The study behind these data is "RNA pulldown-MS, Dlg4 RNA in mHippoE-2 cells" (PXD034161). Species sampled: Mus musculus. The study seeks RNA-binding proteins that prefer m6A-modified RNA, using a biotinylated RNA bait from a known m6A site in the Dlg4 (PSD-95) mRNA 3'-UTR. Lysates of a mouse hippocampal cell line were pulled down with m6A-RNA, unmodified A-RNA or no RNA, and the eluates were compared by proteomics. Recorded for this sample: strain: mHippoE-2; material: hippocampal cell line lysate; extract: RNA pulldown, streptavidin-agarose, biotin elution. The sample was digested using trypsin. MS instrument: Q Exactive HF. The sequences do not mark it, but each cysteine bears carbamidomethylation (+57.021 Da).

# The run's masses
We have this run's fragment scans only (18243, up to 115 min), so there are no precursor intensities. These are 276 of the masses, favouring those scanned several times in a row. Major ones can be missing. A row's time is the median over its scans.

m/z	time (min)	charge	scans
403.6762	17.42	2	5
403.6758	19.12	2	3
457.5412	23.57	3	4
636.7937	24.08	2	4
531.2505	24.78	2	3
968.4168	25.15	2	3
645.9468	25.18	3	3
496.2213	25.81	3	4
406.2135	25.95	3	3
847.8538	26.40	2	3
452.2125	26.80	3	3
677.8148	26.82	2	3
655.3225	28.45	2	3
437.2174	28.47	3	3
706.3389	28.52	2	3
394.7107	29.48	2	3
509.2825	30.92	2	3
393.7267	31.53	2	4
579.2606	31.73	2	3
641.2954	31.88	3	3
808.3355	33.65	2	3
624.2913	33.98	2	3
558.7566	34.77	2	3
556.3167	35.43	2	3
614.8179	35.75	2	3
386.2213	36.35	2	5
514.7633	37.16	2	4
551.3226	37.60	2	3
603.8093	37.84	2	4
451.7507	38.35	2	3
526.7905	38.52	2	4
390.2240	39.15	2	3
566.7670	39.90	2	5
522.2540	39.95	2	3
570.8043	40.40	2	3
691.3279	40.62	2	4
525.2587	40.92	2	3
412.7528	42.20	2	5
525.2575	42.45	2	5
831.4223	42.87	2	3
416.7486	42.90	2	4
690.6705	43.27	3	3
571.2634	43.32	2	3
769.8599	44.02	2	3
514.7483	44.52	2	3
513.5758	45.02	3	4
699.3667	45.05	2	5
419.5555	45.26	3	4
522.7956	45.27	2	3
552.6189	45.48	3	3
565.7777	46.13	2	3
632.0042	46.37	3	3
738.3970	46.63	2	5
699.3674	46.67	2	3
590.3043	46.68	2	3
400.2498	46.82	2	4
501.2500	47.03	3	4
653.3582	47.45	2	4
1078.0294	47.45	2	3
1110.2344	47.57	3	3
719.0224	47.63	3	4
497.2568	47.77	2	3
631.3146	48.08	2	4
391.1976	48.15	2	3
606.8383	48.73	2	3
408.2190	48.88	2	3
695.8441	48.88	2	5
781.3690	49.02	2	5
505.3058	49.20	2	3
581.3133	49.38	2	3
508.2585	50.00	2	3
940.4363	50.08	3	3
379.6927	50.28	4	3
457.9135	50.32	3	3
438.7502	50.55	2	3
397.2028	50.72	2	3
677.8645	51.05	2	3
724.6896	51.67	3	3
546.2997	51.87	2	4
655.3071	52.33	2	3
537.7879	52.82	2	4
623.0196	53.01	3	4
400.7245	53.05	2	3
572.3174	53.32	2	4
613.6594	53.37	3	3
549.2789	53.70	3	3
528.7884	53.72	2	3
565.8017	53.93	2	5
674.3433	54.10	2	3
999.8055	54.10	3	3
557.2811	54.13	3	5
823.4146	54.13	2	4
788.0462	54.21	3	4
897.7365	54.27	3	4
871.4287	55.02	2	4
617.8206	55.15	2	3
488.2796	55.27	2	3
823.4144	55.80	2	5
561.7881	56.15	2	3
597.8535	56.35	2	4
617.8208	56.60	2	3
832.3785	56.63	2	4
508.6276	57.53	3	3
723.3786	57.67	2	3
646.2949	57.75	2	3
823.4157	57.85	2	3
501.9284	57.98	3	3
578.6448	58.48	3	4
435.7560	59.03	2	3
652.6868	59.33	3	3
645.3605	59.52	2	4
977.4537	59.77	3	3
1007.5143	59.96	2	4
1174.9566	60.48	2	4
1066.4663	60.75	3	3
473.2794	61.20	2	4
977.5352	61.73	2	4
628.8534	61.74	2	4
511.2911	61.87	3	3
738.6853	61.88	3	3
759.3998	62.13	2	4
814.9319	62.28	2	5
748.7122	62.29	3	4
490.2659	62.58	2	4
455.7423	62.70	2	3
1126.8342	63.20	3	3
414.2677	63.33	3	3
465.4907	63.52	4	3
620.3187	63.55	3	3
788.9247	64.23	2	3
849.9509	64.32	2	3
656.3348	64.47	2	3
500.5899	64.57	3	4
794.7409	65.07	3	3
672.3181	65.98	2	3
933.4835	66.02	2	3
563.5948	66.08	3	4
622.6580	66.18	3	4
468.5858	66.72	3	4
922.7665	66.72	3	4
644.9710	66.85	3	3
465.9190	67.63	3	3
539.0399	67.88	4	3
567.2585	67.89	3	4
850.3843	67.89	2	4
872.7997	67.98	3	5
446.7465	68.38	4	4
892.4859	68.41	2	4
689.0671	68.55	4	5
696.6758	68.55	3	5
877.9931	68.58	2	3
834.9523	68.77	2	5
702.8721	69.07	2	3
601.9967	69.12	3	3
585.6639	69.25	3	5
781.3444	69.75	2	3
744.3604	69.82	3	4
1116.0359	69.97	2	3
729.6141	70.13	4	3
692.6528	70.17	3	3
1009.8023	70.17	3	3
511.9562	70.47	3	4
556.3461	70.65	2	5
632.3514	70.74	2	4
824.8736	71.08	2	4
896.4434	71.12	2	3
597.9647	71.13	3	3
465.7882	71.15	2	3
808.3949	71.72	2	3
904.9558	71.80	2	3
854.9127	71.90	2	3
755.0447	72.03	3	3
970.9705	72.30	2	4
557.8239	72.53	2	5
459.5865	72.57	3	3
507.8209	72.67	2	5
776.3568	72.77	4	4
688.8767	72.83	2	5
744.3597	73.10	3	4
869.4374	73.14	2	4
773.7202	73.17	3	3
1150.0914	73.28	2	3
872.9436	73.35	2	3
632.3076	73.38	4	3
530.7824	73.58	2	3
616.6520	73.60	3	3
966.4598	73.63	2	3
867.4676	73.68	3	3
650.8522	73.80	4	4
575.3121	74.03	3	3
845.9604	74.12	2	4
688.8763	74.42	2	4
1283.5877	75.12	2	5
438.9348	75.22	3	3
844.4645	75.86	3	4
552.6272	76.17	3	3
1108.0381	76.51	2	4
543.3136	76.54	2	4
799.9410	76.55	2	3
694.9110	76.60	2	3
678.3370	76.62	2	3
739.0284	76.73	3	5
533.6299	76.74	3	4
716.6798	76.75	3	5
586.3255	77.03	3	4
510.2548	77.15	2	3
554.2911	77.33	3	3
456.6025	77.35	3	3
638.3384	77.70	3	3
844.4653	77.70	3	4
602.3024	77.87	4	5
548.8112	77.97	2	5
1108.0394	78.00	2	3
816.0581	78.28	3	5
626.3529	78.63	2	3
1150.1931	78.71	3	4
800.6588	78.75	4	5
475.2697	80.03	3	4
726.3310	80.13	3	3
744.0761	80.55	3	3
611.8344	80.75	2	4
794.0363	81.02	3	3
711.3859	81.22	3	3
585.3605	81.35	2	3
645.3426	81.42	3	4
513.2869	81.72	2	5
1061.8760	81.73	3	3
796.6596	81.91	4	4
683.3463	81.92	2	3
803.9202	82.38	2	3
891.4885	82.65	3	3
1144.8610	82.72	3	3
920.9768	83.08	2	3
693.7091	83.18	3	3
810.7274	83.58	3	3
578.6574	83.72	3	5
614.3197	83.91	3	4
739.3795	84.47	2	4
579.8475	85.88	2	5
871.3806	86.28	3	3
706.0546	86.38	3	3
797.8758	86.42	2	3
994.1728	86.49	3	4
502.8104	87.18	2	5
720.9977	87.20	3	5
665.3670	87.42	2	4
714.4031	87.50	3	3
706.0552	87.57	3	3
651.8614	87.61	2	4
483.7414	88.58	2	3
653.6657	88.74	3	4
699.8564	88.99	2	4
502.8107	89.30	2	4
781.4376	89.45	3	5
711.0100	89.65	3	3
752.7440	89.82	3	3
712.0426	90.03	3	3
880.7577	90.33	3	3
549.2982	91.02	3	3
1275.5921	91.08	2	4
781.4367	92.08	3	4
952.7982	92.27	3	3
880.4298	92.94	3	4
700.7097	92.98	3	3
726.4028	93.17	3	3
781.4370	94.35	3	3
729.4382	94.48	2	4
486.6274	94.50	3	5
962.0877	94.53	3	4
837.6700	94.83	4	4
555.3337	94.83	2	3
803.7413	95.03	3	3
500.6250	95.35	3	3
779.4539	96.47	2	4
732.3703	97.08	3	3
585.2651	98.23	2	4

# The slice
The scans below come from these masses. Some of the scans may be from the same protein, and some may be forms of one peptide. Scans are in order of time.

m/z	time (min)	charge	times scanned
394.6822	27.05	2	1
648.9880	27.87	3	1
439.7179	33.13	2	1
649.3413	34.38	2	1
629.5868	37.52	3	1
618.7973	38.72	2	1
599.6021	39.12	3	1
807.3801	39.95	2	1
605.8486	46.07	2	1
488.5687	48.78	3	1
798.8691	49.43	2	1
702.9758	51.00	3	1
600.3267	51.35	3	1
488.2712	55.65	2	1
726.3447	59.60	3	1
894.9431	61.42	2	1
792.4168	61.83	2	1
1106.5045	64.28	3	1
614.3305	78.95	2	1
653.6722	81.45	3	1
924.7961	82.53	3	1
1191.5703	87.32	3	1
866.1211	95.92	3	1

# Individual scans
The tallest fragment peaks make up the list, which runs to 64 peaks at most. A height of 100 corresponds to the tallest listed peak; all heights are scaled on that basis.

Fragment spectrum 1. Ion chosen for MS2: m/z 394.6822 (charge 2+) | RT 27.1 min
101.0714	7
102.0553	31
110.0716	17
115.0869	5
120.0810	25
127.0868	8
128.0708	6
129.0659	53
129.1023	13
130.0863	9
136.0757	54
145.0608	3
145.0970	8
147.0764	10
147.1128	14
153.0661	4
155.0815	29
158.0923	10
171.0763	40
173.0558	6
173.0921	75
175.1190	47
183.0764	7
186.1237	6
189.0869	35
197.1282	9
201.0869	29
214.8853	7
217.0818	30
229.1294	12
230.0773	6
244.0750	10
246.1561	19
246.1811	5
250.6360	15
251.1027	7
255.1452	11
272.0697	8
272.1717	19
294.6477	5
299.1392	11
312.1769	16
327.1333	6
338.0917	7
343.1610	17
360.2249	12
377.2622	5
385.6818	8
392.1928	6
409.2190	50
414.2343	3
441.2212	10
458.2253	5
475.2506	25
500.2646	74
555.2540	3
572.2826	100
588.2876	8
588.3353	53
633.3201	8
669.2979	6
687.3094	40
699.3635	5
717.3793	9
First choice: TDDPQGR
Est. probability: 60%
Also possible: -
Peak assignments:
101.0714 → Q immonium
158.0923 → y1-NH3+
175.1190 → y1+
189.0869 → a2+
217.0818 → b2+
229.1294 → y4++
555.2540 → y5-NH3+
572.2826 → y5+
669.2979 → y6-H2O+
687.3094 → y6+

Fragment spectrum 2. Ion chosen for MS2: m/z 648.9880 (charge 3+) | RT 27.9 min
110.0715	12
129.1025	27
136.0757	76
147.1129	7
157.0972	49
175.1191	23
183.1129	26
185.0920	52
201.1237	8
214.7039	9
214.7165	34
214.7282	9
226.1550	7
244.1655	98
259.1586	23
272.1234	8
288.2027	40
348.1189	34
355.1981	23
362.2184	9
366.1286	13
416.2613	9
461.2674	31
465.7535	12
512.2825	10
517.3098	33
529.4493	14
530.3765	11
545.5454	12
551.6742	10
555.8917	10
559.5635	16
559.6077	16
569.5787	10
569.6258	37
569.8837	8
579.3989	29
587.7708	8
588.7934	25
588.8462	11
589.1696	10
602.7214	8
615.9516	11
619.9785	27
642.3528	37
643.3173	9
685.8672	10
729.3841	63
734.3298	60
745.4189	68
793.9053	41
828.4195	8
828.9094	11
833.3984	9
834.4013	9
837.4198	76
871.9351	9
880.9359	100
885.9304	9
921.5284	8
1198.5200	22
First choice: SPSSESSPQHPTPPTRPR
Est. probability: 99%
Also possible: -
Peak assignments:
110.0715 → H immonium
157.0972 → a2+
175.1191 → y1+
185.0920 → b2+
272.1234 → b3+
362.2184 → y6++
461.2674 → y8++
619.9785 → y17+++
642.3528 → y11++
643.3173 → precursor-NH3+++
685.8672 → y12++
729.3841 → y13++
793.9053 → y14++
828.4195 → y15-H2O++
828.9094 → y15-NH3++
837.4198 → y15++
871.9351 → y16-H2O++
880.9359 → y16++
885.9304 → b17++
921.5284 → y8+

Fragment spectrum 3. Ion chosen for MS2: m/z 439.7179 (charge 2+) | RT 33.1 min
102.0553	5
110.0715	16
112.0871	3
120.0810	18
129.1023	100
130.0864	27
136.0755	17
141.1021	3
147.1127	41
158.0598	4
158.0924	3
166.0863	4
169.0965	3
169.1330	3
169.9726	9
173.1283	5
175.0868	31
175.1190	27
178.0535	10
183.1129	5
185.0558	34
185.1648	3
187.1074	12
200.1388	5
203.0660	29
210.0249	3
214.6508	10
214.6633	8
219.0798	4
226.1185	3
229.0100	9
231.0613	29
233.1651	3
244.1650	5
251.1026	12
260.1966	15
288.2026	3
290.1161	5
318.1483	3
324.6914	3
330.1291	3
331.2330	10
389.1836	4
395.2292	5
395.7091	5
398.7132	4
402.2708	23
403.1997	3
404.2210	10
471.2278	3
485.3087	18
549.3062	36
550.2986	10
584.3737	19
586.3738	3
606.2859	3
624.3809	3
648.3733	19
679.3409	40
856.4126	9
First choice: DDVM[Oxidation]AALK
Est. probability: 99%
Also possible: -
Peak assignments:
129.1023 → y1-H2O+
130.0864 → y1-NH3+
147.1127 → y1+
203.0660 → a2+
231.0613 → b2+
260.1966 → y2+
290.1161 → internal M[Oxidation]AA
318.1483 → internal VM[Oxidation]A
324.6914 → y6++
330.1291 → b3+
331.2330 → y3+
389.1836 → internal VM[Oxidation]AA
402.2708 → y4+
403.1997 → internal M[Oxidation]AAL
485.3087 → y5-CH4SO+
549.3062 → y5+
584.3737 → y6-CH4SO+
648.3733 → y6+

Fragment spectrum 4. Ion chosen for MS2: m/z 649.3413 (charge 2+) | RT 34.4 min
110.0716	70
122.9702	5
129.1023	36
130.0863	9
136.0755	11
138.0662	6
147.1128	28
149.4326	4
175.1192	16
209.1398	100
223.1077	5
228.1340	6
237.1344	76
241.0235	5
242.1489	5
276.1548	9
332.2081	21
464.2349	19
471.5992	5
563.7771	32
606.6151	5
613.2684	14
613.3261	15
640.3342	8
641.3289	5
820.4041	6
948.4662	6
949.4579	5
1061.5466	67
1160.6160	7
First choice: HVLQNLETSEK
Est. probability: 99%
Also possible: -
Peak assignments:
110.0716 → H immonium
129.1023 → y1-H2O+
130.0863 → y1-NH3+
147.1128 → y1+
209.1398 → a2+
228.1340 → internal NL
237.1344 → b2+
242.1489 → internal LQ
276.1548 → y2+
332.2081 → b3-H2O+
464.2349 → y4+
640.3342 → precursor-H2O++
820.4041 → y7+
948.4662 → y8+
1061.5466 → y9+
1160.6160 → y10+

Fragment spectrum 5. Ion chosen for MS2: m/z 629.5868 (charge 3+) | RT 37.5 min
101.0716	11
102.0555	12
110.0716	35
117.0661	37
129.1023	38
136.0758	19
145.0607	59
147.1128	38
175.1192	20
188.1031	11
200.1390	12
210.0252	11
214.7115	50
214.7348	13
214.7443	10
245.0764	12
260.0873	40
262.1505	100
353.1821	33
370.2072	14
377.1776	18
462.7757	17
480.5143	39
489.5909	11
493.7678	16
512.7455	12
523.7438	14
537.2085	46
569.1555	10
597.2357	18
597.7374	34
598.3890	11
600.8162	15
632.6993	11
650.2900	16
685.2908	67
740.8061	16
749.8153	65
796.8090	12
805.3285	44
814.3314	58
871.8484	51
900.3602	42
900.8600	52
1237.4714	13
First choice: SGDEEFRGEDDLCDSR
Est. probability: 99%
Also possible: -
Peak assignments:
102.0555 → E immonium
117.0661 → a2+
145.0607 → b2+
175.1192 → y1+
245.0764 → internal DE
260.0873 → b3+
262.1505 → y2+
377.1776 → y3+
537.2085 → y4+
650.2900 → y5+
685.2908 → y11++
740.8061 → y12-H2O++
749.8153 → y12++
805.3285 → y13-H2O++
814.3314 → y13++
871.8484 → y14++
900.3602 → y15++
900.8600 → y15++ M+1

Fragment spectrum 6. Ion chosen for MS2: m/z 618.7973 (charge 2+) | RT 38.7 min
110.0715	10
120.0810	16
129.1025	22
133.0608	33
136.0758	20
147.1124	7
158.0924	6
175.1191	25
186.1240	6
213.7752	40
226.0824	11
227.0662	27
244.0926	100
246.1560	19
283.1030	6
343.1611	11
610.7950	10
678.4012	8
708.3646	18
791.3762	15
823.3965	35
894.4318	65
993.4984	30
First choice: no confident match

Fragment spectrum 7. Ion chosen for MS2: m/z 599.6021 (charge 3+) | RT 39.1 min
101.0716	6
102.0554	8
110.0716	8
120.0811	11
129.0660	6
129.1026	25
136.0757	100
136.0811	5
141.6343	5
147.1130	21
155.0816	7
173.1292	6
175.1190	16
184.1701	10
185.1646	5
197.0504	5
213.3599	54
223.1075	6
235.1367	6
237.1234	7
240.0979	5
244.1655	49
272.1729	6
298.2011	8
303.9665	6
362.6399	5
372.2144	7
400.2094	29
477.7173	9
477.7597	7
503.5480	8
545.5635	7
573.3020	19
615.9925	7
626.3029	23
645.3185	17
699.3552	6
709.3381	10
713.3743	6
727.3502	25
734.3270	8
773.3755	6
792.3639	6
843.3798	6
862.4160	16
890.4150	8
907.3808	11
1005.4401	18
First choice: RGWPETYDM[Oxidation]NASEPK
Est. probability: 99%
Also possible: -
Peak assignments:
102.0554 → E immonium
129.1026 → y1-H2O+
136.0757 → Y immonium
147.1130 → y1+
244.1655 → y2+
372.2144 → a3+
400.2094 → b3+
626.3029 → b5+
645.3185 → y6+
699.3552 → a6+
709.3381 → b6-H2O+
727.3502 → b6+
843.3798 → y8-CH4SO+
862.4160 → a7+
890.4150 → b7+
907.3808 → y8+
1005.4401 → b8+

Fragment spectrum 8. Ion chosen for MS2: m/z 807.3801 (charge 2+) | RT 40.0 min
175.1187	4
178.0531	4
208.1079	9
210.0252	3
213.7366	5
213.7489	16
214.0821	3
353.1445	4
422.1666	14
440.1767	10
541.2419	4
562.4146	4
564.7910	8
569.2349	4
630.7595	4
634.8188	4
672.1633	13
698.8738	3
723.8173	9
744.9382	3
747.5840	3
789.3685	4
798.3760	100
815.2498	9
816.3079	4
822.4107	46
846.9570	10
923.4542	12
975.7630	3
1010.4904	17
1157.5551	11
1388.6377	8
First choice: QPSGSFSTPGSATYAR
Est. probability: 90%
Also possible: -
Peak assignments:
175.1187 → y1+
208.1079 → b2-H2O+
353.1445 → b4-NH3+
440.1767 → b5-NH3+
798.3760 → precursor-H2O++
822.4107 → y8+
923.4542 → y9+
1010.4904 → y10+
1157.5551 → y11+
1388.6377 → y14+

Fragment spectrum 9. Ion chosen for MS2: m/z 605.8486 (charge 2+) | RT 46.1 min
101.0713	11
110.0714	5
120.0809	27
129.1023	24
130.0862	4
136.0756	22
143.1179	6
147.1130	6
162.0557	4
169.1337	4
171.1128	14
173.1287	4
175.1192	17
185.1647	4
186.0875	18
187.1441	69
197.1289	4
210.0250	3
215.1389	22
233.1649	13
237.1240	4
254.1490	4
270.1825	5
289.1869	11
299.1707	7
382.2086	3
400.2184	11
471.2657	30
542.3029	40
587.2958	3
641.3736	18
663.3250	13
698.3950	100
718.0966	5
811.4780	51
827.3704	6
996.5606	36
First choice: TLGQLGVAPAQR
Est. probability: 99%
Also possible: -
Peak assignments:
101.0713 → Q immonium
143.1179 → internal LG-CO
171.1128 → internal LG
175.1192 → y1+
186.0875 → internal GQ
187.1441 → a2+
197.1289 → b2-H2O+
215.1389 → b2+
254.1490 → b3-H2O+
270.1825 → internal LGV
299.1707 → internal LGQ
382.2086 → b4-H2O+
400.2184 → b4+
471.2657 → y4+
542.3029 → y5+
641.3736 → y6+
698.3950 → y7+
811.4780 → y8+
996.5606 → y10+

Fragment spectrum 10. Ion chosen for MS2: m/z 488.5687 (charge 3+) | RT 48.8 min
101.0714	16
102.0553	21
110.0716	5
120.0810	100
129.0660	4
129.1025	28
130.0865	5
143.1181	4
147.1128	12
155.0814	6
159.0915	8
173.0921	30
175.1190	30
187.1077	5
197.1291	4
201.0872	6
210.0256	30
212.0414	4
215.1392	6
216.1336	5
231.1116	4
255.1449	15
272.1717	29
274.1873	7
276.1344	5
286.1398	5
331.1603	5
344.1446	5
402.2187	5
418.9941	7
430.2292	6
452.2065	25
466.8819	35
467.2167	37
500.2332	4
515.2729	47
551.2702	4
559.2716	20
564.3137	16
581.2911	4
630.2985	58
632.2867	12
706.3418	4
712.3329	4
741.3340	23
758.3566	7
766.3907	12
First choice: SKDVEFQDGWPR
Est. probability: 99%
Also possible: -
Peak assignments:
101.0714 → Q immonium
102.0553 → E immonium
120.0810 → F immonium
159.0915 → W immonium
175.1190 → y1+
216.1336 → b2+
255.1449 → y2-NH3+
272.1717 → y2+
276.1344 → internal FQ
331.1603 → b3+
344.1446 → internal DVE
430.2292 → b4+
515.2729 → y4+
559.2716 → b5+
630.2985 → y5+
706.3418 → b6+
741.3340 → y6-NH3+
758.3566 → y6+

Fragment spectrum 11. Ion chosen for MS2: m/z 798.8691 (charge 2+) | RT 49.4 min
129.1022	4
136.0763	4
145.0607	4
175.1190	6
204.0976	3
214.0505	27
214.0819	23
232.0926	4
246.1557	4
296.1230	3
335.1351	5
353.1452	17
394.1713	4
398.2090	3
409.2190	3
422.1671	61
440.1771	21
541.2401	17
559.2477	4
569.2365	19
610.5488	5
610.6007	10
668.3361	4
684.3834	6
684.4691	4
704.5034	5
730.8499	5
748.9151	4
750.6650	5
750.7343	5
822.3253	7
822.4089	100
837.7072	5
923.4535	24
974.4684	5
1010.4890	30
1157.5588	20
Relative to scan 8, this peptide measures about 17.02 Da lighter. Recurring here: that scan's y1+, y8+, y9+, y10+ and y11+.
First choice: [Gln->pyro-Glu]-QPSGSFSTPGSATYAR
Est. probability: 99%
Also possible: -
Peak assignments:
136.0763 → Y immonium
145.0607 → internal SG
175.1190 → y1+
214.0819 → internal SGS-H2O
232.0926 → internal SGS
246.1557 → y2+
296.1230 → b3+
335.1351 → b4-H2O+
353.1452 → b4+
409.2190 → y3+
422.1671 → b5-H2O+
440.1771 → b5+
569.2365 → b6-H2O+
668.3361 → y6+
822.4089 → y8+
923.4535 → y9+
1010.4890 → y10+
1157.5588 → y11+

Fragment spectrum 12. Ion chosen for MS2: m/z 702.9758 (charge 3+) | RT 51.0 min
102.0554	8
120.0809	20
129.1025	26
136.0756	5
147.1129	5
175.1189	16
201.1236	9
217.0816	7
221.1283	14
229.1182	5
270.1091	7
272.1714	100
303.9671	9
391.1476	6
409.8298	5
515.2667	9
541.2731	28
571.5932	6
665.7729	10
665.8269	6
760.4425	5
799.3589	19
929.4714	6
First choice: SSSEITLSECDVEEPGDPR
Est. probability: 90%
Also possible: -
Peak assignments:
102.0554 → E immonium
175.1189 → y1+
201.1236 → internal LS
217.0816 → internal SE
229.1182 → internal VE
270.1091 → internal PGD
272.1714 → y2+
391.1476 → b4+
541.2731 → y5+
799.3589 → y7+

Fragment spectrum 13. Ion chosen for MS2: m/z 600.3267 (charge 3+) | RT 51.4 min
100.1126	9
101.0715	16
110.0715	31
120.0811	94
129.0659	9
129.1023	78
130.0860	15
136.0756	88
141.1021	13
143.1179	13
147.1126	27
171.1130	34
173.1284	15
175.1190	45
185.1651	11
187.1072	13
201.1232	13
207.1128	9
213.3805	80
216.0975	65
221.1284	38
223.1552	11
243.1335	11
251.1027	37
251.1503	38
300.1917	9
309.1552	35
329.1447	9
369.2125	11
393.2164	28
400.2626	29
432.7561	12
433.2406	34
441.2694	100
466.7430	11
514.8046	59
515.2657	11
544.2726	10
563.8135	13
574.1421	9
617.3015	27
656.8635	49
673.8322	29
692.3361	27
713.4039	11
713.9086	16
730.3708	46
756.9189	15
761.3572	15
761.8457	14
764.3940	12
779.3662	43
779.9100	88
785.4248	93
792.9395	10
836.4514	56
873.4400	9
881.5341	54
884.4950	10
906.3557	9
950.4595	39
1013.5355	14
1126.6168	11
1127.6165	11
First choice: TNASISVLEVPKEQQR
Est. probability: 99%
Also possible: -
Peak assignments:
101.0715 → Q immonium
175.1190 → y1+
216.0975 → b2+
393.2164 → y6++
563.8135 → y9++
656.8635 → y11++
713.4039 → y12++
713.9086 → y12++ M+1
756.9189 → y13++
785.4248 → y6+
884.4950 → y7+
1013.5355 → y8+
1126.6168 → y9+
1127.6165 → y9+ M+1

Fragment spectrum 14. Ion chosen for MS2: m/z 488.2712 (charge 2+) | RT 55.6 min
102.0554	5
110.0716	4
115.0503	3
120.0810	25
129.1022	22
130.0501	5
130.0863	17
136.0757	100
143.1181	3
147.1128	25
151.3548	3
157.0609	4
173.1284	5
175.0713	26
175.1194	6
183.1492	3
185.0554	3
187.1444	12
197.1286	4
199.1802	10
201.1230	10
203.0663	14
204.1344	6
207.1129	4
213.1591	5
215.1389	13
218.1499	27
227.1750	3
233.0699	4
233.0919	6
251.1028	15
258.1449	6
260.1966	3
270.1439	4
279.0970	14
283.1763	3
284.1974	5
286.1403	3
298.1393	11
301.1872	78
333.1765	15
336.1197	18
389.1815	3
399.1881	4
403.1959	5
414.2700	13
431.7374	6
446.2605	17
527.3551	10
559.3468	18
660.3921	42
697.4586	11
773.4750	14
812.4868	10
First choice: DSLTLLDAK
Est. probability: 99%
Also possible: -
Peak assignments:
129.1022 → y1-H2O+
130.0863 → y1-NH3+
147.1128 → y1+
175.0713 → a2+
185.0554 → b2-H2O+
201.1230 → y2-NH3+
203.0663 → b2+
218.1499 → y2+
298.1393 → b3-H2O+
333.1765 → y3+
399.1881 → b4-H2O+
446.2605 → y4+
559.3468 → y5+
660.3921 → y6+
773.4750 → y7+
Probable co-eluting peptide: YDGIILPGK/2 at m/z 488.28, with y2+ 204.1344, b2+ 279.0970, y3+ 301.1872, b3+ 336.1197, y4+ 414.2700, y5+ 527.3551, y7+ 697.4586, y8+ 812.4868

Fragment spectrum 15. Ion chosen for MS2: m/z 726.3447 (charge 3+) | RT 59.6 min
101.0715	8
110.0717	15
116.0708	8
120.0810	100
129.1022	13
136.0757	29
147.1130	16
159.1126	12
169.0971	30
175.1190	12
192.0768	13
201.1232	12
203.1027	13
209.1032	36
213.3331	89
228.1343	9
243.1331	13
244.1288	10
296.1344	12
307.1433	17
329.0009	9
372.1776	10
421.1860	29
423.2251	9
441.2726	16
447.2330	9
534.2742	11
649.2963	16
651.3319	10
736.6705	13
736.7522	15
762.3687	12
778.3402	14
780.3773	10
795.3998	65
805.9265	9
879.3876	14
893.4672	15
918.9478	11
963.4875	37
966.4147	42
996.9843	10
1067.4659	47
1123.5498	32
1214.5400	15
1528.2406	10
First choice: AHSLGTLDPAFTSTEDLNCK
Est. probability: 99%
Also possible: -
Peak assignments:
110.0717 → H immonium
120.0810 → F immonium
129.1022 → y1-H2O+
147.1130 → y1+
169.0971 → internal PA
201.1232 → internal SL
209.1032 → b2+
228.1343 → internal LN
296.1344 → b3+
307.1433 → y2+
421.1860 → y3+
534.2742 → y4+
649.2963 → y5+
778.3402 → y6+
795.3998 → b8+
879.3876 → y7+
963.4875 → b10+
966.4147 → y8+
1067.4659 → y9+
1214.5400 → y10+

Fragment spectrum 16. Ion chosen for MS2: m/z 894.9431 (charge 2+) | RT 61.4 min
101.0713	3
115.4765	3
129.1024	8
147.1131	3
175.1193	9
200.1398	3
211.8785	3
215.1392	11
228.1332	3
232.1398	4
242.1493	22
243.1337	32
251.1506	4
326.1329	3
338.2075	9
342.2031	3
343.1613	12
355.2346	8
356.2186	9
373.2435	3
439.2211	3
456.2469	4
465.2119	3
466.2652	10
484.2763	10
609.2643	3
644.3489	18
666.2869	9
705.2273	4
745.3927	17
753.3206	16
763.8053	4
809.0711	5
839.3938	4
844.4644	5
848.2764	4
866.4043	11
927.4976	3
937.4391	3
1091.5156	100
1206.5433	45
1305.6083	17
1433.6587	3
First choice: ELLQVDPGALSGGSCGTK
Est. probability: 99%
Also possible: -
Peak assignments:
101.0713 → Q immonium
129.1024 → y1-H2O+
147.1131 → y1+
200.1398 → internal QV-CO
215.1392 → a2+
228.1332 → internal QV
242.1493 → internal LQ
243.1337 → b2+
338.2075 → b3-H2O+
343.1613 → internal QVD
355.2346 → internal LLQ
356.2186 → b3+
456.2469 → internal LQVD
465.2119 → y4+
466.2652 → b4-H2O+
484.2763 → b4+
609.2643 → y6+
666.2869 → y7+
753.3206 → y8+
866.4043 → y9+
937.4391 → y10+
1091.5156 → y12+
1206.5433 → y13+
1305.6083 → y14+
1433.6587 → y15+

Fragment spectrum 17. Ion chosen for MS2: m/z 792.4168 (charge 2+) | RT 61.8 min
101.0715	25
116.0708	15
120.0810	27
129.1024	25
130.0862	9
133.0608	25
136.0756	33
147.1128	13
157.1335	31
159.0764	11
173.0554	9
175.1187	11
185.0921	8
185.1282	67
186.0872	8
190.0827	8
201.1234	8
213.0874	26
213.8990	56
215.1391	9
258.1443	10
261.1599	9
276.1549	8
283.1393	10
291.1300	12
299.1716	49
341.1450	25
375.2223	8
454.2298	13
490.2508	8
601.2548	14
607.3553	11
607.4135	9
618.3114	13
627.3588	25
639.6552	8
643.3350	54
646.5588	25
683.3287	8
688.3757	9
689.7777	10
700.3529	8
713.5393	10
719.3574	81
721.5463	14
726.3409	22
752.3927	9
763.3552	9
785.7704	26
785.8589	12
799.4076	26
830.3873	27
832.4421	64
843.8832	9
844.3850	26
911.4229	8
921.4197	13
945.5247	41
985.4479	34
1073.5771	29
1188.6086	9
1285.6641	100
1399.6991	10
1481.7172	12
First choice: IANPDQLLTQDVEK
Est. probability: 99%
Also possible: -
Peak assignments:
101.0715 → Q immonium
129.1024 → y1-H2O+
130.0862 → y1-NH3+
147.1128 → y1+
157.1335 → a2+
185.0921 → internal PD-CO
185.1282 → b2+
186.0872 → internal AN
213.0874 → internal PD
215.1391 → internal LT
258.1443 → y2-H2O+
276.1549 → y2+
283.1393 → internal ANP
299.1716 → b3+
341.1450 → internal PDQ
375.2223 → y3+
454.2298 → internal PDQL
490.2508 → y4+
618.3114 → y5+
643.3350 → y11++
700.3529 → y12++
719.3574 → y6+
752.3927 → b7+
832.4421 → y7+
945.5247 → y8+
1073.5771 → y9+
1188.6086 → y10+
1285.6641 → y11+
1399.6991 → y12+

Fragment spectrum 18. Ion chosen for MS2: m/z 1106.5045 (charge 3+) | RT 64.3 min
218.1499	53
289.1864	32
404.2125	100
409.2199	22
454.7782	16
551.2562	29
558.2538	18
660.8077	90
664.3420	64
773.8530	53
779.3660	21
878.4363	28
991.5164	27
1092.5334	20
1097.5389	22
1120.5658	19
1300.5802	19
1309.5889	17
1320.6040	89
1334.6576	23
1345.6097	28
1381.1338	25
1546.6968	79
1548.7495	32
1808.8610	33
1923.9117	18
First choice: TNDGGLAAGSPAM[Oxidation]HVASFAPEPCTDNSDSLIAK
Est. probability: 60%
Also possible: -
Peak assignments:
218.1499 → y2+
558.2538 → b6+
660.8077 → y12++
773.8530 → y14++
1300.5802 → y25-H2O++
1309.5889 → y25++
1320.6040 → y12+
1546.6968 → y14+

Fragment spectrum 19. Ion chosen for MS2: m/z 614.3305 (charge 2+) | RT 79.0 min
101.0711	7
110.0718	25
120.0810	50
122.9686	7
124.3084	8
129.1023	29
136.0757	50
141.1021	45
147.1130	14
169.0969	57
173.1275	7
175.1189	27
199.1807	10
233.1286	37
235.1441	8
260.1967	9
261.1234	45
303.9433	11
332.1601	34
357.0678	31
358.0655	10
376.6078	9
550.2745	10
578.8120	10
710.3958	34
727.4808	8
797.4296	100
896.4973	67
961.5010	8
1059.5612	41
First choice: APYVSGFLAFR
Est. probability: 99%
Also possible: -
Peak assignments:
120.0810 → F immonium
136.0757 → Y immonium
141.1021 → a2+
169.0969 → b2+
175.1189 → y1+
233.1286 → internal PY-CO
261.1234 → internal PY
332.1601 → b3+
578.8120 → y10++
710.3958 → y6+
797.4296 → y7+
896.4973 → y8+
1059.5612 → y9+

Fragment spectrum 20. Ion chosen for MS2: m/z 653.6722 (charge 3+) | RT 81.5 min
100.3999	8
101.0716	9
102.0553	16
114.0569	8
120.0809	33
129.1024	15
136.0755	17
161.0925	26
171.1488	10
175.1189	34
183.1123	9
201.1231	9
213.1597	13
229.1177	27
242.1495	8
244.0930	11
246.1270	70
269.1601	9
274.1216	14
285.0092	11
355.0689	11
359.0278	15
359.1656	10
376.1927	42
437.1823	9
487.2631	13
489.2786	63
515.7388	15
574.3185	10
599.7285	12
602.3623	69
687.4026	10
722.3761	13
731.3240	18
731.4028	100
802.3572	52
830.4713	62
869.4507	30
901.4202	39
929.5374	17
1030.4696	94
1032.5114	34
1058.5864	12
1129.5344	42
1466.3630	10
First choice: KGSVDEDAVEVVELLNSR
Est. probability: 99%
Also possible: -
Peak assignments:
102.0553 → E immonium
175.1189 → y1+
201.1231 → internal VE-CO
229.1177 → internal VE
359.1656 → y3-NH3+
376.1927 → y3+
489.2786 → y4+
515.7388 → b10++
602.3623 → y5+
731.3240 → b7+
731.4028 → y6+
802.3572 → b8+
830.4713 → y7+
901.4202 → b9+
929.5374 → y8+
1030.4696 → b10+
1058.5864 → y9+
1129.5344 → b11+

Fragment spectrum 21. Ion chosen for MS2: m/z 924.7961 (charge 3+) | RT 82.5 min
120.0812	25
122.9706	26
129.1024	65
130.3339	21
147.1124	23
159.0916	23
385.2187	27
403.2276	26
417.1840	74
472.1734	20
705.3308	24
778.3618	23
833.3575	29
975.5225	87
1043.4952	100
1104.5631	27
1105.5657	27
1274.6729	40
First choice: RLDPGM[Oxidation]M[Oxidation]PLPDTAAGLEWSSLVNAAK
Est. probability: 90%
Also possible: -
Peak assignments:
129.1024 → y1-H2O+
147.1124 → y1+
159.0916 → W immonium
385.2187 → b3+
403.2276 → y4+
417.1840 → b7++
705.3308 → b13-H2O++
778.3618 → b15++
833.3575 → b7+
975.5225 → y9+
1043.4952 → b9+
1104.5631 → y10+
1105.5657 → y10+ M+1
1274.6729 → y12+

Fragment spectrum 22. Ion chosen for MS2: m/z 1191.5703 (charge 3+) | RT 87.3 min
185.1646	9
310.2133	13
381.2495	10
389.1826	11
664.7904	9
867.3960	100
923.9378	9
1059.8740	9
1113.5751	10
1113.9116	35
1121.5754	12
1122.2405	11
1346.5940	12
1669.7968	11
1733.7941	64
First choice: NEAAM[Oxidation]PTADAGSTLPVIAIPGIM[Oxidation]EDELEQTGAEAK
Est. probability: 60%
Also possible: -
Peak assignments:
310.2133 → internal LPV
381.2495 → internal PVIA
867.3960 → y16++
923.9378 → y17++
1346.5940 → b14+
1669.7968 → y16-CH4SO+
1733.7941 → y16+

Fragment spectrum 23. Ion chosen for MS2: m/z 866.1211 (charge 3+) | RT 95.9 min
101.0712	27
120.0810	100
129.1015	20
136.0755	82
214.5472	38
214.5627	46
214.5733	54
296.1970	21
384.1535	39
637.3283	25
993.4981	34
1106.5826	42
First choice: FDHVPLATPNGDILIQDLSFEVR
Est. probability: 60%
Also possible: -
Peak assignments:
101.0712 → Q immonium
120.0810 → F immonium
384.1535 → internal PNGD
637.3283 → y5+
993.4981 → y8+
1106.5826 → y9+

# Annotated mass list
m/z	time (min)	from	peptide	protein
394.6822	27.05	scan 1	TDDPQGR (uncertain)	a variant or close relative of Ddb1, if the peptide is right
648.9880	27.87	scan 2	SPSSESSPQHPTPPTRPR	Map2k7
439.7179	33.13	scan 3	DDVM[Oxidation]AALK	Tyw3
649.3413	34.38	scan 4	HVLQNLETSEK	Mtbp
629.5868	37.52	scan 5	SGDEEFRGEDDLCDSR	Akap8
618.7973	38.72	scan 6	unknown	-
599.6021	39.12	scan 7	RGWPETYDM[Oxidation]NASEPK	Sipa1l3
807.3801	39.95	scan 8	QPSGSFSTPGSATYAR	Sipa1l3
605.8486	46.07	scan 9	TLGQLGVAPAQR	Endov
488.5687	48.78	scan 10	SKDVEFQDGWPR	Sipa1l3
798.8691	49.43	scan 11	[Gln->pyro-Glu]-QPSGSFSTPGSATYAR	Sipa1l3
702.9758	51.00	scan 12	SSSEITLSECDVEEPGDPR	Sipa1l3
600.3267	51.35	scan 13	TNASISVLEVPKEQQR	Sipa1l3
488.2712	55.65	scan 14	DSLTLLDAK	Mtbp
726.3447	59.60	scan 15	AHSLGTLDPAFTSTEDLNCK	Sipa1l3
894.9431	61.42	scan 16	ELLQVDPGALSGGSCGTK	Sipa1l3
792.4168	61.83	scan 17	IANPDQLLTQDVEK	Abcd3
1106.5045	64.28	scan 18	TNDGGLAAGSPAM[Oxidation]HVASFAPEPCTDNSDSLIAK (uncertain)	Akap8, if the peptide is right
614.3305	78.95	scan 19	APYVSGFLAFR	Endov
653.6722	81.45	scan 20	KGSVDEDAVEVVELLNSR	Tyw3
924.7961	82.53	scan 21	RLDPGM[Oxidation]M[Oxidation]PLPDTAAGLEWSSLVNAAK	Sipa1l3
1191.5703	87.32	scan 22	NEAAM[Oxidation]PTADAGSTLPVIAIPGIM[Oxidation]EDELEQTGAEAK (uncertain)	Akap8, if the peptide is right
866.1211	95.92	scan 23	FDHVPLATPNGDILIQDLSFEVR (uncertain)	Abcd3, if the peptide is right

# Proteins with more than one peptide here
- Scans 3 and 20: 2 peptides of tRNA wybutosine-synthesizing protein 3 homolog (Tyw3, Q8BSA9). These scans cover residues 23-40 and 83-90 of its 257 residues.
- Scans 4 and 14: 2 peptides of Mdm2-binding protein (Mtbp, Q8BJS8). These scans cover residues 554-564 and 590-598 of its 894 residues.
- Scans 7, 8, 10, 11, 12, 13, 15, 16 and 21: 8 peptides of Signal-induced proliferation-associated 1-like protein 3 (Sipa1l3, G3X9J0). These scans cover residues 140-151, 164-182, 234-251, 382-401, 463-478, 1042-1056, 1150-1165 and 1628-1653 of its 1776 residues.
- Scans 9 and 19: 2 peptides of Endonuclease V (Endov, Q8C9A2). These scans cover residues 89-99 and 250-261 of its 338 residues.